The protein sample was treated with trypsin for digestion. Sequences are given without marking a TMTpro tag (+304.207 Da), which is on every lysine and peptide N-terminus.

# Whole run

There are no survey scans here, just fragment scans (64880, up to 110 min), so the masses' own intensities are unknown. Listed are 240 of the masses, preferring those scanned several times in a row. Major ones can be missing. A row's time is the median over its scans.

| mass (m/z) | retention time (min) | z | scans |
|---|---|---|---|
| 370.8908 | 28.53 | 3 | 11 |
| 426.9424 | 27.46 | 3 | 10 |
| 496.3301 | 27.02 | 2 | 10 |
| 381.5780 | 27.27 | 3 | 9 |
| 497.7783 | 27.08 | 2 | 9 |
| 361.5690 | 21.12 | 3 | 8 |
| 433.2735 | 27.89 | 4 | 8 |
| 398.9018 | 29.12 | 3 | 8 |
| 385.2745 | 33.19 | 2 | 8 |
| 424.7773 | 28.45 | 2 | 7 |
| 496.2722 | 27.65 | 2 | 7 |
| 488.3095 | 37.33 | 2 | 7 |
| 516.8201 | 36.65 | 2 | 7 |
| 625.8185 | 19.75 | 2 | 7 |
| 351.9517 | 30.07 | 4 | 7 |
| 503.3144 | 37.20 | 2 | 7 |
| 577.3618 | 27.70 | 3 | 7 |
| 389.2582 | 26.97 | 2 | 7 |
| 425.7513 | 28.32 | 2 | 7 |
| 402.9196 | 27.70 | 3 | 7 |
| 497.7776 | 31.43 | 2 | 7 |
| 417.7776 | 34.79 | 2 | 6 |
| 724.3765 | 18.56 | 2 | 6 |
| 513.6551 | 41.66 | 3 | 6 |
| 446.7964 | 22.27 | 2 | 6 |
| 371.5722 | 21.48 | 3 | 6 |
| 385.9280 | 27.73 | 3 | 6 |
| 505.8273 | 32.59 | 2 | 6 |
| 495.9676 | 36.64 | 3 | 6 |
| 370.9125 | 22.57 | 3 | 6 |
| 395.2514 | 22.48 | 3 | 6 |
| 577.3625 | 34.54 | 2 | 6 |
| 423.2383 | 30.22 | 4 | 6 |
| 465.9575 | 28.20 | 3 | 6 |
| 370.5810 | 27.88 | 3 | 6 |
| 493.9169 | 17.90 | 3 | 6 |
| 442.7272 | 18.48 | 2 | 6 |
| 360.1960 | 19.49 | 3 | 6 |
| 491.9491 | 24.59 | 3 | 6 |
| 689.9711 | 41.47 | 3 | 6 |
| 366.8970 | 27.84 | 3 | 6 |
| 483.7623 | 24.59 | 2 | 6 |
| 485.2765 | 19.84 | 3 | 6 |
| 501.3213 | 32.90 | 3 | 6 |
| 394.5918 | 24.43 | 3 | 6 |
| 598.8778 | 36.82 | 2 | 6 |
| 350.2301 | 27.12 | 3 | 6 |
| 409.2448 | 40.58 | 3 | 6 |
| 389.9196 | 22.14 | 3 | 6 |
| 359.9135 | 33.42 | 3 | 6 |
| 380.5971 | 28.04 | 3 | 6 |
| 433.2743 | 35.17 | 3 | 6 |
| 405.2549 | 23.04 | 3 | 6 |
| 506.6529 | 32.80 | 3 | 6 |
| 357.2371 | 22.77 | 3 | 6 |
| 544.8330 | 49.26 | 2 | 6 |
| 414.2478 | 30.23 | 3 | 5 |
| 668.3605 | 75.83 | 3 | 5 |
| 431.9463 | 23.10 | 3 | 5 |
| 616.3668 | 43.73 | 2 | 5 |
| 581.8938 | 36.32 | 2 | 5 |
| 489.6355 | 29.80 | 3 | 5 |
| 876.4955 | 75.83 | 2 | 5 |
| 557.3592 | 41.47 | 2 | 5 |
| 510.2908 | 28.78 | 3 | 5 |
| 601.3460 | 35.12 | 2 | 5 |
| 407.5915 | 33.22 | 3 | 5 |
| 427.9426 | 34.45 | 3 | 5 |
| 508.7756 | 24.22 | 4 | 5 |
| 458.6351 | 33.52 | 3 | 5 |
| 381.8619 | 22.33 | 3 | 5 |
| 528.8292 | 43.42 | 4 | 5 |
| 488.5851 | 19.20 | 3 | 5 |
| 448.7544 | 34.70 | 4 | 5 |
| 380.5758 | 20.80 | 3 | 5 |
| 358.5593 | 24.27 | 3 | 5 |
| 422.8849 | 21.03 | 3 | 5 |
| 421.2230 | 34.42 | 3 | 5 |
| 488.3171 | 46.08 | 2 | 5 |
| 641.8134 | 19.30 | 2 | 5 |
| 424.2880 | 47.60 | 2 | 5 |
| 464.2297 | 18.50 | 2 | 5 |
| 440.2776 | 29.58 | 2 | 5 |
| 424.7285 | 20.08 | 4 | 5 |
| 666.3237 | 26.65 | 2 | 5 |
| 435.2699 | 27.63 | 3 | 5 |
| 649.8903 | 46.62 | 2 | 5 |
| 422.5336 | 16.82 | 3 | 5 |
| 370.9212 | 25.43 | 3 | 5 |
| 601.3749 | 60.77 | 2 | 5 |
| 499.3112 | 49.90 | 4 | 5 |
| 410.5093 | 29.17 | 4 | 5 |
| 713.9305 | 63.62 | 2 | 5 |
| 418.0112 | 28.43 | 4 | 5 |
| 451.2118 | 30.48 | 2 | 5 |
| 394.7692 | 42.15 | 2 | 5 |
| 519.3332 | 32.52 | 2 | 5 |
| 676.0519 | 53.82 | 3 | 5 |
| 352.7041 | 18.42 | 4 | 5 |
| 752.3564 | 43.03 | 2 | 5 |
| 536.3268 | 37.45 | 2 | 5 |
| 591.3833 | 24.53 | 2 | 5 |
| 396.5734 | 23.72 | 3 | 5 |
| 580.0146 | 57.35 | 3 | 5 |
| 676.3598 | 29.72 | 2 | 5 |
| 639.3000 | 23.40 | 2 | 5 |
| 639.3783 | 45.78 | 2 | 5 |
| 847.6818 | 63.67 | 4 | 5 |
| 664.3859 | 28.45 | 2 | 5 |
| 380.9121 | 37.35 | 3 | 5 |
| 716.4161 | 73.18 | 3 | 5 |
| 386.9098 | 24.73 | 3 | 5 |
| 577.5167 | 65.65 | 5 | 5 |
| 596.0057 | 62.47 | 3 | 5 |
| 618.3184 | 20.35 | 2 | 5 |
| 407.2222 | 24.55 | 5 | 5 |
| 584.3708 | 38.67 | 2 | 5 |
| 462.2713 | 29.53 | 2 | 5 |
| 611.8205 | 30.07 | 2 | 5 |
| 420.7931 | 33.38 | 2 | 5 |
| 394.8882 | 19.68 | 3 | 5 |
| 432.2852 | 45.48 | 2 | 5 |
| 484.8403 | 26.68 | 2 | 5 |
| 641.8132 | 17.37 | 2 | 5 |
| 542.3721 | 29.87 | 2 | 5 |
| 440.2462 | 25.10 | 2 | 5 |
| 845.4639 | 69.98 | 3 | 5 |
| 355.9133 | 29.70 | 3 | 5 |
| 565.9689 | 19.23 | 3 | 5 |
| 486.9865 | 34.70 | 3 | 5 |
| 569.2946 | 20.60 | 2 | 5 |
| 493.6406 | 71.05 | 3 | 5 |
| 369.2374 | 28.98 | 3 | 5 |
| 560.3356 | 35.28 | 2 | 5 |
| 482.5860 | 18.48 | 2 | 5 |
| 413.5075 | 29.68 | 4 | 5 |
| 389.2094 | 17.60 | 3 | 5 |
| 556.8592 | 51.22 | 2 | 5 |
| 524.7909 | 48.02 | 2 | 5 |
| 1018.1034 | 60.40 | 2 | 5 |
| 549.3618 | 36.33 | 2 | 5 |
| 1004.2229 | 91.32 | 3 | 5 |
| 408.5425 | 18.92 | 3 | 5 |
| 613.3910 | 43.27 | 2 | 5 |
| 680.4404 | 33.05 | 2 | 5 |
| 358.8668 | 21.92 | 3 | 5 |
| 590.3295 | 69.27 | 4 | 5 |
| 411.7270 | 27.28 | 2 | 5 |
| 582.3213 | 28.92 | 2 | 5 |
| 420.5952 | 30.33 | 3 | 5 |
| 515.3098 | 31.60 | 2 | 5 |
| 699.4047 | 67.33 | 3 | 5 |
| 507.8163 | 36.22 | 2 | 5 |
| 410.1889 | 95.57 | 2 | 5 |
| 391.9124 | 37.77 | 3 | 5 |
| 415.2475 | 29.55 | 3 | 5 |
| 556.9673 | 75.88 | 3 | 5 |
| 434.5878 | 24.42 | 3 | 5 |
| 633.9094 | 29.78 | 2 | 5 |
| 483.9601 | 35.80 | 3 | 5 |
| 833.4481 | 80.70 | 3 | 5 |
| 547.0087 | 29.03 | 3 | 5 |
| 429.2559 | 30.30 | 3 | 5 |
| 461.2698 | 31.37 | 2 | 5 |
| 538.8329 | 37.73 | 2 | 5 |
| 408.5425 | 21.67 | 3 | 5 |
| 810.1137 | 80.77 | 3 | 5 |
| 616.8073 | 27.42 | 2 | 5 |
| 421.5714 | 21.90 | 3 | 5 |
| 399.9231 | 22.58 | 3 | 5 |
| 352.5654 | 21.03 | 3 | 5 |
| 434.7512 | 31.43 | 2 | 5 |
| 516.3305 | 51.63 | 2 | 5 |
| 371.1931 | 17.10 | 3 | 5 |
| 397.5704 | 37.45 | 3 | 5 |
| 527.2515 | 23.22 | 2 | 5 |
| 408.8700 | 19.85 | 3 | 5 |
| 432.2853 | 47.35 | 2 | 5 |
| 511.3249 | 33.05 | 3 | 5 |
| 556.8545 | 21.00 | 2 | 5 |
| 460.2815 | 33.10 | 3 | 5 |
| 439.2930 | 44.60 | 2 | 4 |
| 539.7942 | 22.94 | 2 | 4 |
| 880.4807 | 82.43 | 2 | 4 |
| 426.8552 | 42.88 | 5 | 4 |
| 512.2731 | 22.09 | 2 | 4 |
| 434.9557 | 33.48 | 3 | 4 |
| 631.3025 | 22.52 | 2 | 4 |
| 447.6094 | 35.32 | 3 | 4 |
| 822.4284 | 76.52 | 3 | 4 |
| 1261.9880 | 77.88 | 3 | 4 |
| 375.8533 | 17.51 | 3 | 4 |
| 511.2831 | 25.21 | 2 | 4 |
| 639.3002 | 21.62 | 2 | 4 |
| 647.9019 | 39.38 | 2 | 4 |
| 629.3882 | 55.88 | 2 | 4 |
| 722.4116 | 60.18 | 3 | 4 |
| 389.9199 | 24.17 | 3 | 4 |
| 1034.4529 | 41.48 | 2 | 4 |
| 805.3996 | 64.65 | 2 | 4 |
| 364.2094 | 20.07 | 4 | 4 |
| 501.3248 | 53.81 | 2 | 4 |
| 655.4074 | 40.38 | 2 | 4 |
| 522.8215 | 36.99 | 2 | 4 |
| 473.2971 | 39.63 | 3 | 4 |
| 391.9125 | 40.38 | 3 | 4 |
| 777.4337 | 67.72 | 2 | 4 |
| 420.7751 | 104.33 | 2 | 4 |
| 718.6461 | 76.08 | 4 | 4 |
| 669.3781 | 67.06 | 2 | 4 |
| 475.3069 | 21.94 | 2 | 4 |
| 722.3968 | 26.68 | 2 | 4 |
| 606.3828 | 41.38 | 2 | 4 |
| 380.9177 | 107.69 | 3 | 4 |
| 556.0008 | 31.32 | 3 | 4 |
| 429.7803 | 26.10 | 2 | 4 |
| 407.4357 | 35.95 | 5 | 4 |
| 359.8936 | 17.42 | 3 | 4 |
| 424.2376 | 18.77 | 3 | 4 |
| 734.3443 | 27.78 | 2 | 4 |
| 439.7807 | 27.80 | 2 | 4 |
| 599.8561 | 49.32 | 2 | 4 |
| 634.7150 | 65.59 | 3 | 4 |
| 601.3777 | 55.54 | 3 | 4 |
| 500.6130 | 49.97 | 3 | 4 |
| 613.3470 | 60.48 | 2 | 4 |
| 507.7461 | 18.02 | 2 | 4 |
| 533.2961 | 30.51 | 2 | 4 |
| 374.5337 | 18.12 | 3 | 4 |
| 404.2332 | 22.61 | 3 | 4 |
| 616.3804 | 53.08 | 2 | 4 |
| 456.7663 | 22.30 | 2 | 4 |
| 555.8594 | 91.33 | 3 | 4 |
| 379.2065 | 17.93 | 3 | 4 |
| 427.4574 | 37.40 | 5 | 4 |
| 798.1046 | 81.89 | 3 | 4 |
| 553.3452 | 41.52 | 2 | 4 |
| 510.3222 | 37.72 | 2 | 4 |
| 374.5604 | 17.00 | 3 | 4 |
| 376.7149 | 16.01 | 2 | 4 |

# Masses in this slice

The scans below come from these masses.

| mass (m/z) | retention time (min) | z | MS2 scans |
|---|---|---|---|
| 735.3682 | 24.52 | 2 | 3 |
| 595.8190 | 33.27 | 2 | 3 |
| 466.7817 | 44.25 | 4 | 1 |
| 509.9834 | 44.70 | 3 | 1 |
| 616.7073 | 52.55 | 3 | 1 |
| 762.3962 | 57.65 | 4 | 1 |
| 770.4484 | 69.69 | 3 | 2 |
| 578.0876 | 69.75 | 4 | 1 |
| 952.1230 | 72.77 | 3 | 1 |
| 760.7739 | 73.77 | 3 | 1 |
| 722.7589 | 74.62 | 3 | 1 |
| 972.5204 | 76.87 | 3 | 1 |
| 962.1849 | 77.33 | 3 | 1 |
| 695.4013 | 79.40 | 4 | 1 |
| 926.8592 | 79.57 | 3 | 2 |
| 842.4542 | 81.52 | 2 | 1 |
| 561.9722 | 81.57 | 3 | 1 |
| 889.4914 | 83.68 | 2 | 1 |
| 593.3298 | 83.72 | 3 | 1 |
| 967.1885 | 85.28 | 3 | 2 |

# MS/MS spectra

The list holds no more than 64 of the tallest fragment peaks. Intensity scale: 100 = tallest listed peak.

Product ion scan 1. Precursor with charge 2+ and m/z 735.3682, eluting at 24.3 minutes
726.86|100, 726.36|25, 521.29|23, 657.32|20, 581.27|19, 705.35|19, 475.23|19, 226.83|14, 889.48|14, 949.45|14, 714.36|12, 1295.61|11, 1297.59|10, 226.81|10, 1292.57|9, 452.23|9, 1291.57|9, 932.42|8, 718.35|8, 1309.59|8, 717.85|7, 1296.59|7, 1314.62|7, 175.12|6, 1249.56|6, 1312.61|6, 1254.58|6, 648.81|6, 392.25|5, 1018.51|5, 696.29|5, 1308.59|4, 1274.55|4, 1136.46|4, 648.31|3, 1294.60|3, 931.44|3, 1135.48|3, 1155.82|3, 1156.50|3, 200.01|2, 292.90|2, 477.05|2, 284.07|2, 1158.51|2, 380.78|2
Peak annotations:
y1	175.12
b1	392.25
y3	452.23
y7++	475.23
b2	521.29
y4	581.27
b8++	648.31
y5	696.29
prec-H2O++	726.36
prec-NH3++	726.86
b5	889.48
y7-H2O	931.44
y7-NH3	932.42
y7	949.45
b6	1018.51
Leading candidate: SEPRDEYNR (99%)

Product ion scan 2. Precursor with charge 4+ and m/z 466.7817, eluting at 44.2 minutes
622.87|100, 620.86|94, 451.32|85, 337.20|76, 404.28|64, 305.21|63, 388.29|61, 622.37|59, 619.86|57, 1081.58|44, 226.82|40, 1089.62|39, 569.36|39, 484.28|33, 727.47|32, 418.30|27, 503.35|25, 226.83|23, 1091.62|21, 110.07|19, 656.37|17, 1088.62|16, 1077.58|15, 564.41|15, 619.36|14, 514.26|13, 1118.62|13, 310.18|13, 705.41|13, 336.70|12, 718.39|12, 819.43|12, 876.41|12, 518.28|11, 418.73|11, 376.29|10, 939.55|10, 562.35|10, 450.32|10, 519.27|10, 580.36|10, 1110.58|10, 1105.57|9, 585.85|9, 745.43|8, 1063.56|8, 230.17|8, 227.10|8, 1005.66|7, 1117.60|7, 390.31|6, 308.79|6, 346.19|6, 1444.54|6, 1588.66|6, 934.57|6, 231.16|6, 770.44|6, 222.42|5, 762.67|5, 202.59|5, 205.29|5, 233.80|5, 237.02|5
Peak annotations:
intact tag	305.21
a1	376.29
b1	404.28
y1	451.32
b2	503.35
y2-H2O	562.35
b5++	569.36
y2	580.36
b4	705.41
Leading candidate: VVSDKM[+15.9949]EK (99%)

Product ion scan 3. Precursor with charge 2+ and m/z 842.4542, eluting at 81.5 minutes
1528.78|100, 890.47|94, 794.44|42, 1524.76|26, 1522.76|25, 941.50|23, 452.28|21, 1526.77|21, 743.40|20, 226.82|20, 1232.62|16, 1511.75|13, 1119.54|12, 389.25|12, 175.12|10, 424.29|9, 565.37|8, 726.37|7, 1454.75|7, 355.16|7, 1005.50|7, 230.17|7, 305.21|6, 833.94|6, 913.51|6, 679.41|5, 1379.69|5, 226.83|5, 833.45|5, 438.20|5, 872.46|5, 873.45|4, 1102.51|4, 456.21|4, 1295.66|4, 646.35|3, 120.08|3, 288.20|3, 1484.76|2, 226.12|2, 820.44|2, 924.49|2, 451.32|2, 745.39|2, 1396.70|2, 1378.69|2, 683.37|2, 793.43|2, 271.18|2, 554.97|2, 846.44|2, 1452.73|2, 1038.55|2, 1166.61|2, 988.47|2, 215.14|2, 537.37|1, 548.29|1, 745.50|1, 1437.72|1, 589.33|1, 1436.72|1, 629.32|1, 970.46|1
Peak annotations:
imm(F)	120.08
y1	175.12
internal TI	215.14
internal PGA	226.12
y2-NH3	271.18
y2	288.20
intact tag	305.21
internal PGAE	355.16
y3	389.25
a1	424.29
b1	452.28
internal PGAET	456.21
a2	537.37
b2	565.37
y5	589.33
y6-NH3	629.32
y6	646.35
b3	679.41
y7-NH3	726.37
y7	743.40
b4	794.44
prec-H2O++	833.45
prec-NH3++	833.94
y8-H2O	872.46
y8-NH3	873.45
y8	890.47
a5	913.51
b5	941.50
y9-NH3	988.47
y9	1005.50
b6	1038.55
y10-NH3	1102.51
y10	1119.54
b8	1166.61
y11	1232.62
b9	1295.66
b10-H2O	1378.69
b10-NH3	1379.69
b10	1396.70
Leading candidate: FLNDFPGAETIR (99%)

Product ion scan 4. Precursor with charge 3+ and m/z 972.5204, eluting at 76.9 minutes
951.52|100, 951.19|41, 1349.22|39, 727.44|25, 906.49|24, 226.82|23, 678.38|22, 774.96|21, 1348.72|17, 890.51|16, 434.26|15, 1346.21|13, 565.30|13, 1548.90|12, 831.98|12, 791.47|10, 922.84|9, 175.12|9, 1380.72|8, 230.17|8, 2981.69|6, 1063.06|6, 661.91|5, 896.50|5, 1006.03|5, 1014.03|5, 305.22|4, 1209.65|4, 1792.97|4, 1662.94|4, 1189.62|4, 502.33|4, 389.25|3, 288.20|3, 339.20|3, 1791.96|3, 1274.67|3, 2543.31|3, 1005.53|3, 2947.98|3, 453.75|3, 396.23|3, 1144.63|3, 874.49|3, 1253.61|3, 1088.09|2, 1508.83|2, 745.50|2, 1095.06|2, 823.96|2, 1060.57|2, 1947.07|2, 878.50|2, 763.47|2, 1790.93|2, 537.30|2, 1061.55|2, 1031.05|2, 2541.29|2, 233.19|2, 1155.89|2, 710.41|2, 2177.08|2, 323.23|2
Peak annotations:
y1	175.12
y2	288.20
intact tag	305.22
internal PQL	339.20
y3	389.25
b1	434.26
y4	502.33
a2	537.30
b2	565.30
y8++	661.91
b3	678.38
y6-NH3	710.41
y6	727.44
a4	763.47
y10++	774.96
b4	791.47
y11++	831.98
a5	878.50
y7	890.51
y12++	896.50
b5	906.49
prec-CH4SO+++	951.19
prec-CH4SO+++ iso1	951.52
y14++	1005.53
y14++ iso1	1006.03
y15-CH4SO++	1031.05
b7-CH4SO	1060.57
y15++	1063.06
b13++	1095.06
b8	1253.61
y10	1548.90
y11	1662.94
Leading candidate: EMLLDAM[+15.9949]ENPEKYPQLTIR (99%)

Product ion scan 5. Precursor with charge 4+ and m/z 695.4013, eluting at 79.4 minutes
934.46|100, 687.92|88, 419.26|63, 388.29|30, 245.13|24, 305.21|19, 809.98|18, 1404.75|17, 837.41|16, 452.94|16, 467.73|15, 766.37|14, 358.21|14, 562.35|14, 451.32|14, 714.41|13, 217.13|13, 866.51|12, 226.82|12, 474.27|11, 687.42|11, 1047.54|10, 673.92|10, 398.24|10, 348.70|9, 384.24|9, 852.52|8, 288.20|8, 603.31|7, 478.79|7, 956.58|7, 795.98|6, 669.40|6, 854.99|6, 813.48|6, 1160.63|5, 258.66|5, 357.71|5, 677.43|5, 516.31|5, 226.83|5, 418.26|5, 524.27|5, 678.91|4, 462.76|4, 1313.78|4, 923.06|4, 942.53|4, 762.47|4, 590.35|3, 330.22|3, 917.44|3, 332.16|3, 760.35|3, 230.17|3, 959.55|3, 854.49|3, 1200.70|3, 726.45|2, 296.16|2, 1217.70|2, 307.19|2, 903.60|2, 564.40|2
Peak annotations:
internal PF-CO	217.13
internal PF	245.13
y2	288.20
internal PPT	296.16
intact tag	305.21
internal PAY	332.16
internal PFI	358.21
b1	419.26
y8++	467.73
y4	474.27
b2	516.31
y9++	524.27
internal EK	562.35
y5	603.31
internal KPF	677.43
b7-H2O++	678.91
b7++	687.92
b4	714.41
internal TVEK	762.47
y6	766.37
b9++	809.98
b5	813.48
y7	837.41
b10++	866.51
y8-NH3	917.44
b11++	923.06
y8	934.46
b6	942.53
internal PPTVEK	956.58
y9	1047.54
y10	1160.63
y12	1404.75
Leading candidate: NPPTVEKPFIIPAYEGEIR (90%)

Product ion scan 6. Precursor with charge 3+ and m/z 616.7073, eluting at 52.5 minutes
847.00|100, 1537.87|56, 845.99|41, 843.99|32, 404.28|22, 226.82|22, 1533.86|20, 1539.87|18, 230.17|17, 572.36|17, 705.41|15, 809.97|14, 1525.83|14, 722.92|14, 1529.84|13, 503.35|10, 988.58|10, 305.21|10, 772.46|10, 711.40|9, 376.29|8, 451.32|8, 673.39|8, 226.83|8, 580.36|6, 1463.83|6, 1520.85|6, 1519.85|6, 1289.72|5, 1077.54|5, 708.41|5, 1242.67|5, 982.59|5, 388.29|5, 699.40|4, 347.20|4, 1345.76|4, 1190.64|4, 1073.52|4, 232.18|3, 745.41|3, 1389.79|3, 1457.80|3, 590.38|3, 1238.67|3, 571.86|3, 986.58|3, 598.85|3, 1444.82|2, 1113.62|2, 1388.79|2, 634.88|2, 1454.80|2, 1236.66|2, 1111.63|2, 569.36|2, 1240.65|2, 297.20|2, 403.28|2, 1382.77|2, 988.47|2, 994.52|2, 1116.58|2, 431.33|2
Compared with scan 2, this peptide measures about 16.00 Da lighter. The peaks in common include that scan's b1, b2, b4, b5++, y1 and y2.
Peak annotations:
intact tag	305.21
y3-H2O++	347.20
a1	376.29
b1	404.28
y1	451.32
b2	503.35
b5++	569.36
y4++	572.36
y2	580.36
b3	590.38
b6++	634.88
y6++	673.39
b7++	699.40
b4	705.41
y3	711.40
y7++	722.92
y6	1345.76
Leading candidate: VVSDKMEK (99%)

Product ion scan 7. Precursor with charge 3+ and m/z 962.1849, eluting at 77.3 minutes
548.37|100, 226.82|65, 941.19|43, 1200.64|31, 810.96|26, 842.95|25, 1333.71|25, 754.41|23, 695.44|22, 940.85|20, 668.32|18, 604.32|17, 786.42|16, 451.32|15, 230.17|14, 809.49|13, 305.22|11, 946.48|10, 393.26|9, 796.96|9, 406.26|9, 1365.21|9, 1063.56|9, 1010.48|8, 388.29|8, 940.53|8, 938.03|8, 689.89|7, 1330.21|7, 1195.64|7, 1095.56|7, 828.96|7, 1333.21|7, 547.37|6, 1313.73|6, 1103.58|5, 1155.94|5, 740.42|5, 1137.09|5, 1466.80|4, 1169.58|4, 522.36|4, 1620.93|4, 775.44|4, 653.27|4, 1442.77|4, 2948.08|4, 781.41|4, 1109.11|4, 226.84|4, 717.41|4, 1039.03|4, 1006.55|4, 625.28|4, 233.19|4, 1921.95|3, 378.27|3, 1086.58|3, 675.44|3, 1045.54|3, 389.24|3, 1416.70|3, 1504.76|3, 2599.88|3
Peak annotations:
intact tag	305.22
a1	378.27
b1	406.26
y1	451.32
y2	548.37
b3-CH4SO	604.32
internal PYMNF	653.27
b3	668.32
internal KEL	675.44
y3	695.44
b4-CH4SO	717.41
b4	781.41
b9++	786.42
y4	809.49
b10++	842.95
y10++	938.03
y5	940.53
prec-CH4SO+++	940.85
prec-CH4SO+++ iso1	941.19
b7-CH4SO	946.48
b7	1010.48
y6-NH3	1086.58
b14++	1095.56
y6	1103.58
y14++	1109.11
y7	1200.64
y8	1313.73
b8	1442.77
Leading candidate: TM[+15.9949]DIGGDKELPYMNFPK (99%)

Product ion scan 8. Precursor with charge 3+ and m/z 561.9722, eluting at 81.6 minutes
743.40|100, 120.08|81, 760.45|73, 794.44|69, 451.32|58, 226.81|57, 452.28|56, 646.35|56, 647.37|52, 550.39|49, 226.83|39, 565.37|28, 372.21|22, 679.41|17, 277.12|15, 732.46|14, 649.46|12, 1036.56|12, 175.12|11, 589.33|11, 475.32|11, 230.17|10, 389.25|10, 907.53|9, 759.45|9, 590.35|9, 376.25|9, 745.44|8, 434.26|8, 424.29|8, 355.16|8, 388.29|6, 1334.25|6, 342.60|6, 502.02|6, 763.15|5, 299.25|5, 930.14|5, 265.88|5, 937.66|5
The same neutral mass as scan 3, at another charge and at about the same time. Shared peaks include that scan's b2, b3, b4, y1, y3, y5, y6 and y7.
Peak annotations:
imm(F)	120.08
y1	175.12
internal PGAE	355.16
y7++	372.21
y3	389.25
a1	424.29
b1	452.28
b2	565.37
y5	589.33
y6	646.35
b3	679.41
y7	743.40
b4	794.44
Leading candidate: FLNDFPGAETIR (99%)

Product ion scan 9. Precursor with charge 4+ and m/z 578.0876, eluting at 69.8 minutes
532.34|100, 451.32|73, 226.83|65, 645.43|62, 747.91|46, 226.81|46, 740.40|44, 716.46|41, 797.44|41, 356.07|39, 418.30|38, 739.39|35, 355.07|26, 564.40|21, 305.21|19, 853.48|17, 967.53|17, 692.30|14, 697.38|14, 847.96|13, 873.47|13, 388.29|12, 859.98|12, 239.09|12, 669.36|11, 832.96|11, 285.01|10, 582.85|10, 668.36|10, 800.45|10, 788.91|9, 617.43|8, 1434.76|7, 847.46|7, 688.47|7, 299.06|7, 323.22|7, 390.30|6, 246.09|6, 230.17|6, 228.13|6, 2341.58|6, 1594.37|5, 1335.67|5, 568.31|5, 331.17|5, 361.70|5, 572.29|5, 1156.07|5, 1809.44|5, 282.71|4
Peak annotations:
internal NL	228.13
y2++	282.71
intact tag	305.21
a1	390.30
b1	418.30
y1	451.32
b2	532.34
y2	564.40
y7++	582.85
a3	617.43
b3	645.43
y9++	697.38
b4	716.46
y10-NH3++	739.39
y10++	747.91
y11++	797.44
y12++	832.96
b13++	873.47
Leading candidate: LNLAVTNDRVESELK (99%)

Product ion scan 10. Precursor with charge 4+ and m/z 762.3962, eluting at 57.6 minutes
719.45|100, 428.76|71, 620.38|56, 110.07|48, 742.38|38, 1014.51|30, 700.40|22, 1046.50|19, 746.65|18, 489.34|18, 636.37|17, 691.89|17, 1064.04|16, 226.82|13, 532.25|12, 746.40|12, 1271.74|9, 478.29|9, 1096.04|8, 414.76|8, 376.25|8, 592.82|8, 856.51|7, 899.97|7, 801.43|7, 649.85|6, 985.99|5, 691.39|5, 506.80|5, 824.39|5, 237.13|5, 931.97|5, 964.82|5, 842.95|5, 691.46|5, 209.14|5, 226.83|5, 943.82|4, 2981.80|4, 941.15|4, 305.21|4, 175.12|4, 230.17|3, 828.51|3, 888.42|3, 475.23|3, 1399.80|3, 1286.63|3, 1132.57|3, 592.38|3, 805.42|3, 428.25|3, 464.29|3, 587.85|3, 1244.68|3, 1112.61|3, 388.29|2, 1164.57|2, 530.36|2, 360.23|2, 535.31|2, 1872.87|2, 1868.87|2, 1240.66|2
Peak annotations:
imm(H)	110.07
y1	175.12
internal VH-CO	209.14
internal VH	237.13
intact tag	305.21
b1	376.25
b5++	428.76
y5	475.23
b6++	478.29
b2	489.34
b7++	506.80
internal PK	530.36
y6	532.25
b8++	535.31
y9++	587.85
a3	592.38
b9++	592.82
b3	620.38
y10++	636.37
b10++	649.85
y11-H2O++	691.39
y11-NH3++	691.89
y11++	700.40
b4	719.45
y8	742.38
prec-CH4SO++++	746.40
prec-CH4SO++++ iso1	746.65
y13++	801.43
b13++	824.39
a5	828.51
b5	856.51
b14++	888.42
y15-CH4SO++	899.97
y15++	931.97
y18-CH4SO++	1014.51
y18++	1046.50
y19-CH4SO++	1064.04
y19++	1096.04
y20-CH4SO++	1132.57
y20++	1164.57
y10	1271.74
y11	1399.80
b15	1872.87
Leading candidate: ALMVHVGGDNM[+15.9949]SDQPKPLGGGGER (99%)

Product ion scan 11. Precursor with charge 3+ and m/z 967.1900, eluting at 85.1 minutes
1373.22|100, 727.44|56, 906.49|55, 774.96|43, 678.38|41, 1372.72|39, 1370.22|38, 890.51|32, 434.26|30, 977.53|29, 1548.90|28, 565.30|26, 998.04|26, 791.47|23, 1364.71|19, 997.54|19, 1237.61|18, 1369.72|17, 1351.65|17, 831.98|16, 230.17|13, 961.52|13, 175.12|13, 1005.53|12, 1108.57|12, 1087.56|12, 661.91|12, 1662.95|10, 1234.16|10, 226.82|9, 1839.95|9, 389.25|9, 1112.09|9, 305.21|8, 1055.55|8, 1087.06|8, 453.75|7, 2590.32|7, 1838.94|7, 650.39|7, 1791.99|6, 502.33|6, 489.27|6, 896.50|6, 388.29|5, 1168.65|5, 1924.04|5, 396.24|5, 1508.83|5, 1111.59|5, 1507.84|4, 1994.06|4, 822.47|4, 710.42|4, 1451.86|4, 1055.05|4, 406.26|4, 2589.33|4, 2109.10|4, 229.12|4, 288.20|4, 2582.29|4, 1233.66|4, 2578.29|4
Against scan 4, the neutral mass is about 15.99 Da lighter. Shared peaks include scan 4's y6, y7, y8++, y10, y10++, y11, y11++ and y12++. Shifted by that mass, divided by the ion's charge: scan 4's b8 to 1237.61, b13++ to 1087.06, y14++ to 997.54, y15++ to 1055.05.
Peak annotations:
y1	175.12
internal LD	229.12
y2	288.20
intact tag	305.21
y3	389.25
a1	406.26
b1	434.26
y4	502.33
b2	565.30
a3	650.39
y8++	661.91
b3	678.38
y6-NH3	710.42
y6	727.44
y10++	774.96
b4	791.47
internal PEKY	822.47
y11++	831.98
y7	890.51
y12++	896.50
b5	906.49
prec-NH3+++	961.52
b6	977.53
y14++	997.54
y14++ iso1	998.04
b12++	1005.53
y15++	1055.05
y15++ iso1	1055.55
b13++	1087.06
b13++ iso1	1087.56
b7	1108.57
y16++	1111.59
y16++ iso1	1112.09
y18++	1233.66
y18++ iso1	1234.16
b8	1237.61
b9	1351.65
y9	1451.86
y10	1548.90
y11	1662.95
y12	1791.99
y14	1994.06
y15	2109.10
Leading candidate: EMLLDAMENPEKYPQLTIR (99%)

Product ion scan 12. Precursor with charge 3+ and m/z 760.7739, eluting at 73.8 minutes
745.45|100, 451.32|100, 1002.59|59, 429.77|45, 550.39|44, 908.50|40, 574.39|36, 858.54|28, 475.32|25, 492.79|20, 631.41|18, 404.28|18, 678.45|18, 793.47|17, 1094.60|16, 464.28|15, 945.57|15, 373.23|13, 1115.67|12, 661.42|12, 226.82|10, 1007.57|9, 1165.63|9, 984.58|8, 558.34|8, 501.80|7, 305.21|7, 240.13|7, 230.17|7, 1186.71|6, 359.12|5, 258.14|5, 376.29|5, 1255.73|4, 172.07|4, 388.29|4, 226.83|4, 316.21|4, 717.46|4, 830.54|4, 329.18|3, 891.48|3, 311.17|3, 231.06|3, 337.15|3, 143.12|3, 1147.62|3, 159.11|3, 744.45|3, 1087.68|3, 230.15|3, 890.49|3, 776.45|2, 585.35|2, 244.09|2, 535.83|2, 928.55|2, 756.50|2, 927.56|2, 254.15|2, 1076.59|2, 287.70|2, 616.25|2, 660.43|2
Peak annotations:
internal GN	172.07
internal DD	231.06
internal ISG-H2O	240.13
internal DQ	244.09
internal ISG	258.14
intact tag	305.21
internal SGIA	329.18
internal DDQ	359.12
a1	376.29
b1	404.28
y1	451.32
b2	475.32
y2	550.39
b3	574.39
b4	631.41
y3-H2O	660.43
y3-NH3	661.42
y3	678.45
a5	717.46
b5	745.45
y4-NH3	776.45
y4	793.47
a6	830.54
b6	858.54
y5-H2O	890.49
y5	908.50
b7-H2O	927.56
b7	945.57
b8-H2O	984.58
b8	1002.59
y6	1007.57
y7-H2O	1076.59
a9	1087.68
y7	1094.60
b9	1115.67
y8-H2O	1147.62
y8	1165.63
b10	1186.71
b11-H2O	1255.73
Leading candidate: VAVGNISGIASVDDQVK (99%)

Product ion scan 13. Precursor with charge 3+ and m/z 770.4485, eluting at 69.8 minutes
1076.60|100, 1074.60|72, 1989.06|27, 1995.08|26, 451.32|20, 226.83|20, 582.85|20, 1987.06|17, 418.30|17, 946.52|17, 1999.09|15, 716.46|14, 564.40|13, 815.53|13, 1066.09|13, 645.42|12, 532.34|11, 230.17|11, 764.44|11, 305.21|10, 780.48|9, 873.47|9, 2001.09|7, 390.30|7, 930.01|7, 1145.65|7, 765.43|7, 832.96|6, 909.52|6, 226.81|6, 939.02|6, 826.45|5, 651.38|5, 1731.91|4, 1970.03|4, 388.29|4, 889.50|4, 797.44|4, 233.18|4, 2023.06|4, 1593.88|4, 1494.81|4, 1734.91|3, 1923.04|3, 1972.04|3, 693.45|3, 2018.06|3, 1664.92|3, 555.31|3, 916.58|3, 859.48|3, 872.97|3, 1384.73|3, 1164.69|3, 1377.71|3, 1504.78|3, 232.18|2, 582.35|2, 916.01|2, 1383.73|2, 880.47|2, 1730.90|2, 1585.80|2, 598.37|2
Same neutral mass as scan 9, at another charge and at about the same time. The peaks in common include scan 9's b3, b4, b13++, y1, y2, y7++, y11++ and y12++.
Peak annotations:
intact tag	305.21
a1	390.30
b1	418.30
y1	451.32
b2	532.34
y2	564.40
y7++	582.85
b3	645.42
b9++	651.38
y3	693.45
b4	716.46
prec-H2O+++	764.44
b11++	765.43
y4	780.48
y11++	797.44
b5	815.53
y12++	832.96
b13++	873.47
y13++	889.50
y5	909.52
b6	916.58
b14++	930.01
y14++	946.52
b8	1145.65
y7	1164.69
y10	1494.81
y11	1593.88
y12	1664.92
Leading candidate: LNLAVTNDRVESELK (99%)

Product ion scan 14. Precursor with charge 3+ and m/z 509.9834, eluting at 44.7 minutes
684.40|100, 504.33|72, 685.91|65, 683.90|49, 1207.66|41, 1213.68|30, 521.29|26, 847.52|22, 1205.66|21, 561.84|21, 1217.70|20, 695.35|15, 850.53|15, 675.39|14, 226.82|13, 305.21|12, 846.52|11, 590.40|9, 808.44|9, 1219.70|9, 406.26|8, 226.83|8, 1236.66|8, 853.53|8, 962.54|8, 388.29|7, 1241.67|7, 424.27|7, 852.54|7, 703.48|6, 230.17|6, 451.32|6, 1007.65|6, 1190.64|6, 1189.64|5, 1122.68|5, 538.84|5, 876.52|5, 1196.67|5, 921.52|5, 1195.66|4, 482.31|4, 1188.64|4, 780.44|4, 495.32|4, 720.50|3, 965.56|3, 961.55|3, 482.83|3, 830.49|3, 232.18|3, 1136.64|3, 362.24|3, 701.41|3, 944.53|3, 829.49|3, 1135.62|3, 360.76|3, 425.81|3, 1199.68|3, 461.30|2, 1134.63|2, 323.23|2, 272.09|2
Peak annotations:
intact tag	305.21
y3++	360.76
b1	406.26
y1	451.32
y5++	504.33
b2	521.29
y6++	561.84
y2-NH3	590.40
y3-NH3	703.48
y3	720.50
b4	808.44
b5	921.52
y5	1007.65
y6	1122.68
Leading candidate: TDRMLRK (90%)

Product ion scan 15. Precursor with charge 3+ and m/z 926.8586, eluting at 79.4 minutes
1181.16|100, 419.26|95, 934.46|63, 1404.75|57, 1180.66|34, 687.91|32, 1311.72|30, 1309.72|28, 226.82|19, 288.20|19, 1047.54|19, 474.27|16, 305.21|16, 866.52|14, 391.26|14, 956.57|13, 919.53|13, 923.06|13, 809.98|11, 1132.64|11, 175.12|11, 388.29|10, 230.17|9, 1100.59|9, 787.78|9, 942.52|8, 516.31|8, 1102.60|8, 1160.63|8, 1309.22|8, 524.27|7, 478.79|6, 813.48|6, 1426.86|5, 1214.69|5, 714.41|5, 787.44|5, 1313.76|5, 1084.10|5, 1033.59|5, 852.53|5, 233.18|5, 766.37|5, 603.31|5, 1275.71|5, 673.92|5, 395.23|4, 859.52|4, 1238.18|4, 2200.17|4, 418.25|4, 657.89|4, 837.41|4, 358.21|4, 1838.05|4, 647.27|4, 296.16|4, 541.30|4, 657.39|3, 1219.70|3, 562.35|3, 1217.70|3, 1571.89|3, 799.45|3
The same neutral mass as scan 5, in a different charge state and at about the same time. Shared peaks include scan 5's y4, y5, y6, y7, y8, y9, y10 and y12.
Peak annotations:
y1	175.12
y2	288.20
internal PPT	296.16
intact tag	305.21
internal PFI	358.21
a1	391.26
internal PPTV	395.23
b1	419.26
y4	474.27
b2	516.31
internal PPTVE	524.27
internal EK	562.35
y5	603.31
internal PAYEGE	647.27
b7++	687.91
b4	714.41
y6	766.37
y18+++	787.44
y18+++ iso1	787.78
b9++	809.98
b5	813.48
y7	837.41
internal PTVEK	859.52
b10++	866.52
b11++	923.06
y8	934.46
b6	942.52
internal PPTVEK	956.57
y9	1047.54
y10	1160.63
y18++	1180.66
y12	1404.75
Leading candidate: NPPTVEKPFIIPAYEGEIR (99%)

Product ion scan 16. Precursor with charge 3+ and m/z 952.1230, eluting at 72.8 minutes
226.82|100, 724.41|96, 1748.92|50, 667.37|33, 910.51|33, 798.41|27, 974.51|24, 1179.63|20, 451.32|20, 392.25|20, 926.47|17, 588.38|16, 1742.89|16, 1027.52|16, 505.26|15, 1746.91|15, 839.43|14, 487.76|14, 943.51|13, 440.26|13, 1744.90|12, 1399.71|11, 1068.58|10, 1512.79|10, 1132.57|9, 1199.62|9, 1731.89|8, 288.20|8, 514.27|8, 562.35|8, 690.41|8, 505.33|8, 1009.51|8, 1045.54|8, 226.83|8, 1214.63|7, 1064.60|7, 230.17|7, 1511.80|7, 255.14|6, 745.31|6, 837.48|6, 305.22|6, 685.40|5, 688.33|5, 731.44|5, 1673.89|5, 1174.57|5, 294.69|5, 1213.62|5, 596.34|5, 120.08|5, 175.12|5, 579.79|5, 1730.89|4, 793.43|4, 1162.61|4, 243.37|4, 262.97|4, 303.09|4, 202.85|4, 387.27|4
Peak annotations:
imm(F)	120.08
y1	175.12
y2	288.20
intact tag	305.22
y3	387.27
b1	392.25
y8++	487.76
y9-H2O++	514.27
b3	596.34
b4	667.37
y6-CH4SO	685.40
b5	798.41
y8-CH4SO	910.51
b6	926.47
y8	974.51
b7-H2O	1009.51
b7	1027.52
y9	1045.54
y10-CH4SO	1068.58
y10	1132.57
b8	1174.57
y11-CH4SO	1199.62
Leading candidate: SFGAMQTFNSSEMSAPQM[+15.9949]QSVLR (99%)
Probable second peptide in the scan: SLGQFNLDGINPAPR/2 at m/z 952.02, with y4 440.26, b2 505.33, b3 562.35, b4 690.41, y7 724.41, b5 837.48, y8 839.43, b7 1064.60, b8 1179.63, y11 1213.62, y14 1511.80

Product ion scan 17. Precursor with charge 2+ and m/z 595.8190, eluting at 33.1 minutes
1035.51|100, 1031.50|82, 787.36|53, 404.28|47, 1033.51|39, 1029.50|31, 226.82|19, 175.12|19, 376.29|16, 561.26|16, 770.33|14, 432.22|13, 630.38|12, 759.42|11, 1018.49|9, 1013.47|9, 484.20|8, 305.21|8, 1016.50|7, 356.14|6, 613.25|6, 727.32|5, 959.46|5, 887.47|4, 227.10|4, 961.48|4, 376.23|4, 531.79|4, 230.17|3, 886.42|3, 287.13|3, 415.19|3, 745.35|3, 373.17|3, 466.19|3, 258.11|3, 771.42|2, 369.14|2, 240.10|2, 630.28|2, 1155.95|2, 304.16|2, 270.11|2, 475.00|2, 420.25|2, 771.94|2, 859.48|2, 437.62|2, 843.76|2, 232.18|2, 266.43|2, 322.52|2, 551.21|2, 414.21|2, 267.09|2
Peak annotations:
y1	175.12
y2-NH3	287.13
y2	304.16
intact tag	305.21
internal PEE	356.14
a1	376.29
b1	404.28
y3-H2O	414.21
y3-NH3	415.19
y3	432.22
internal PEEQ	484.20
y4	561.26
internal PEEQE	613.25
b3	630.38
b4	759.42
y6-NH3	770.33
y6	787.36
a5	859.48
b5	887.47
Leading candidate: VPEEQER (99%)

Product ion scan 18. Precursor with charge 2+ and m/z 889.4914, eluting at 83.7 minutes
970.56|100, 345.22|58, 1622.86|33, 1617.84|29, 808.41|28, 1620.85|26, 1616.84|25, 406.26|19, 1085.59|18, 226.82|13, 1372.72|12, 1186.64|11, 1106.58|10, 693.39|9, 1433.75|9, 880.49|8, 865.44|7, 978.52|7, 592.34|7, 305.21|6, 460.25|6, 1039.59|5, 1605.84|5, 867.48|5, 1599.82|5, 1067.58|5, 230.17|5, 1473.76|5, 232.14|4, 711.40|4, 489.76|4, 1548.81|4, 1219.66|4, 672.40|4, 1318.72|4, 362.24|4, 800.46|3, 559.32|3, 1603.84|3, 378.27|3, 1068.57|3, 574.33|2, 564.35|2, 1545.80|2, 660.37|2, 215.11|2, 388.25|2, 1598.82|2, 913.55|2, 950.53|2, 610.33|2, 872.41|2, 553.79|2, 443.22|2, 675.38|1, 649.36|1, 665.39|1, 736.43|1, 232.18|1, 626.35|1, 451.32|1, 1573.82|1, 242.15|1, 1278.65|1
Peak annotations:
y2-NH3	215.11
y2	232.14
internal LQ	242.15
intact tag	305.21
y3	345.22
a1	378.27
b1	406.26
y4-NH3	443.22
y4	460.25
y5	559.32
a2	564.35
b2-H2O	574.33
b2	592.34
a3	665.39
y6	672.40
b3-H2O	675.38
b3	693.39
y7	800.46
b4	808.41
b5	865.44
prec-H2O++	880.49
y8	913.55
a6	950.53
y9	970.56
b6	978.52
y10-H2O	1067.58
y10-NH3	1068.57
y10	1085.59
b7	1106.58
y11	1186.64
b8	1219.66
b9	1318.72
y12	1372.72
b10	1433.75
Leading candidate: TWTN[+0.9840]GLQLVDLGR (99%)

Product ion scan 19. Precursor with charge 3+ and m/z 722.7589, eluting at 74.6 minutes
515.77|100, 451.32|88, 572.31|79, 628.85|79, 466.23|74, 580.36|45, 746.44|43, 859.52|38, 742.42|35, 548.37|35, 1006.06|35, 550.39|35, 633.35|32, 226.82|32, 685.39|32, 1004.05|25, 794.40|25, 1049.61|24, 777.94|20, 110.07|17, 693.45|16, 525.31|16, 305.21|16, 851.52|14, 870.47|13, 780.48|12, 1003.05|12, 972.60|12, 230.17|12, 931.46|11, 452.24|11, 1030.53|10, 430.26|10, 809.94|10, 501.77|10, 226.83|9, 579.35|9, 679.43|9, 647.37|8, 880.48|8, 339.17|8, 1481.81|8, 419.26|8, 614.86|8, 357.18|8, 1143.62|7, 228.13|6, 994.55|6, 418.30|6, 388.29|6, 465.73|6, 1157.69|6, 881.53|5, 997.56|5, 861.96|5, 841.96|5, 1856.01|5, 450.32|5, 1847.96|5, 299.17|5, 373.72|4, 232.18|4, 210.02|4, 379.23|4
Peak annotations:
internal LNA	299.17
intact tag	305.21
b1	419.26
y1	451.32
y2	550.39
b3	633.35
y3	679.43
b4	746.44
y4	780.48
b5	859.52
y5	881.53
b6	972.60
b8	1157.69
Leading candidate: NVDIILNAQTTEVK (99%)

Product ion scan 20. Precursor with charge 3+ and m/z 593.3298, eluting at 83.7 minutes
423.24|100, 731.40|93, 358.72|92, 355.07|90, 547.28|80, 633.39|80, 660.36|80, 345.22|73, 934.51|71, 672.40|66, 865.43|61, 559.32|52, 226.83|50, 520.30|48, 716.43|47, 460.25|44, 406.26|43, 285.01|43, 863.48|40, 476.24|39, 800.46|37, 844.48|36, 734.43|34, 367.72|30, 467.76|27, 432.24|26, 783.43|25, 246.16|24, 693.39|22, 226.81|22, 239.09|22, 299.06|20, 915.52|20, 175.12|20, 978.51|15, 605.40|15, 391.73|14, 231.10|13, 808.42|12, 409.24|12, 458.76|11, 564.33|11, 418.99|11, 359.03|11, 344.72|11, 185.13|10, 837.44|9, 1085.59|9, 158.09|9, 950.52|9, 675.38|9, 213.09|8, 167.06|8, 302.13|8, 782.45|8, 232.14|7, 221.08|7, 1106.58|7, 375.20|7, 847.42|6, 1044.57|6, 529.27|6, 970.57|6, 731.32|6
Same neutral mass as scan 18, at another charge and at about the same time. The peaks in common include that scan's y2, y3, y4, y5, y6, y7, y9 and y10.
Peak annotations:
y1-NH3	158.09
y1	175.12
y2	232.14
y3	345.22
y7-H2O++	391.73
b1	406.26
y4	460.25
y5	559.32
y6	672.40
b3-H2O	675.38
b3	693.39
y7-H2O	782.45
y7-NH3	783.43
y7	800.46
b4	808.42
a5	837.44
b5-H2O	847.42
b5	865.43
a6	950.52
y9	970.57
b6	978.51
y10	1085.59
b7	1106.58
Leading candidate: TWTN[+0.9840]GLQLVDLGR (99%)

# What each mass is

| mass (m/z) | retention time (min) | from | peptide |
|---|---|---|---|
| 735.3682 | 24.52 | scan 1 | SEPRDEYNR |
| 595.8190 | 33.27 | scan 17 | VPEEQER |
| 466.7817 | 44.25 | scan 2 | VVSDKM[+15.9949]EK |
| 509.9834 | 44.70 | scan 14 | TDRMLRK |
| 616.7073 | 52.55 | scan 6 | VVSDKMEK |
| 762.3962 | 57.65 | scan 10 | ALMVHVGGDNM[+15.9949]SDQPKPLGGGGER |
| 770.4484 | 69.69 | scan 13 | LNLAVTNDRVESELK |
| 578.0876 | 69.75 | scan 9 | LNLAVTNDRVESELK |
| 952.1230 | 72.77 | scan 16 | SFGAMQTFNSSEMSAPQM[+15.9949]QSVLR |
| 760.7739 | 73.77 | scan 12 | VAVGNISGIASVDDQVK |
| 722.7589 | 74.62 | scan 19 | NVDIILNAQTTEVK |
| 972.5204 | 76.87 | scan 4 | EMLLDAM[+15.9949]ENPEKYPQLTIR |
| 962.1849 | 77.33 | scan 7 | TM[+15.9949]DIGGDKELPYMNFPK |
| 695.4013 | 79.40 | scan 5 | NPPTVEKPFIIPAYEGEIR |
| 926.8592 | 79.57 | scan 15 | NPPTVEKPFIIPAYEGEIR |
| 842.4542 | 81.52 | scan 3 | FLNDFPGAETIR |
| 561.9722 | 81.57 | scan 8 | FLNDFPGAETIR |
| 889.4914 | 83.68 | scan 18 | TWTN[+0.9840]GLQLVDLGR |
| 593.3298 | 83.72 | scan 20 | TWTN[+0.9840]GLQLVDLGR |
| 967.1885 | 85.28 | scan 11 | EMLLDAMENPEKYPQLTIR |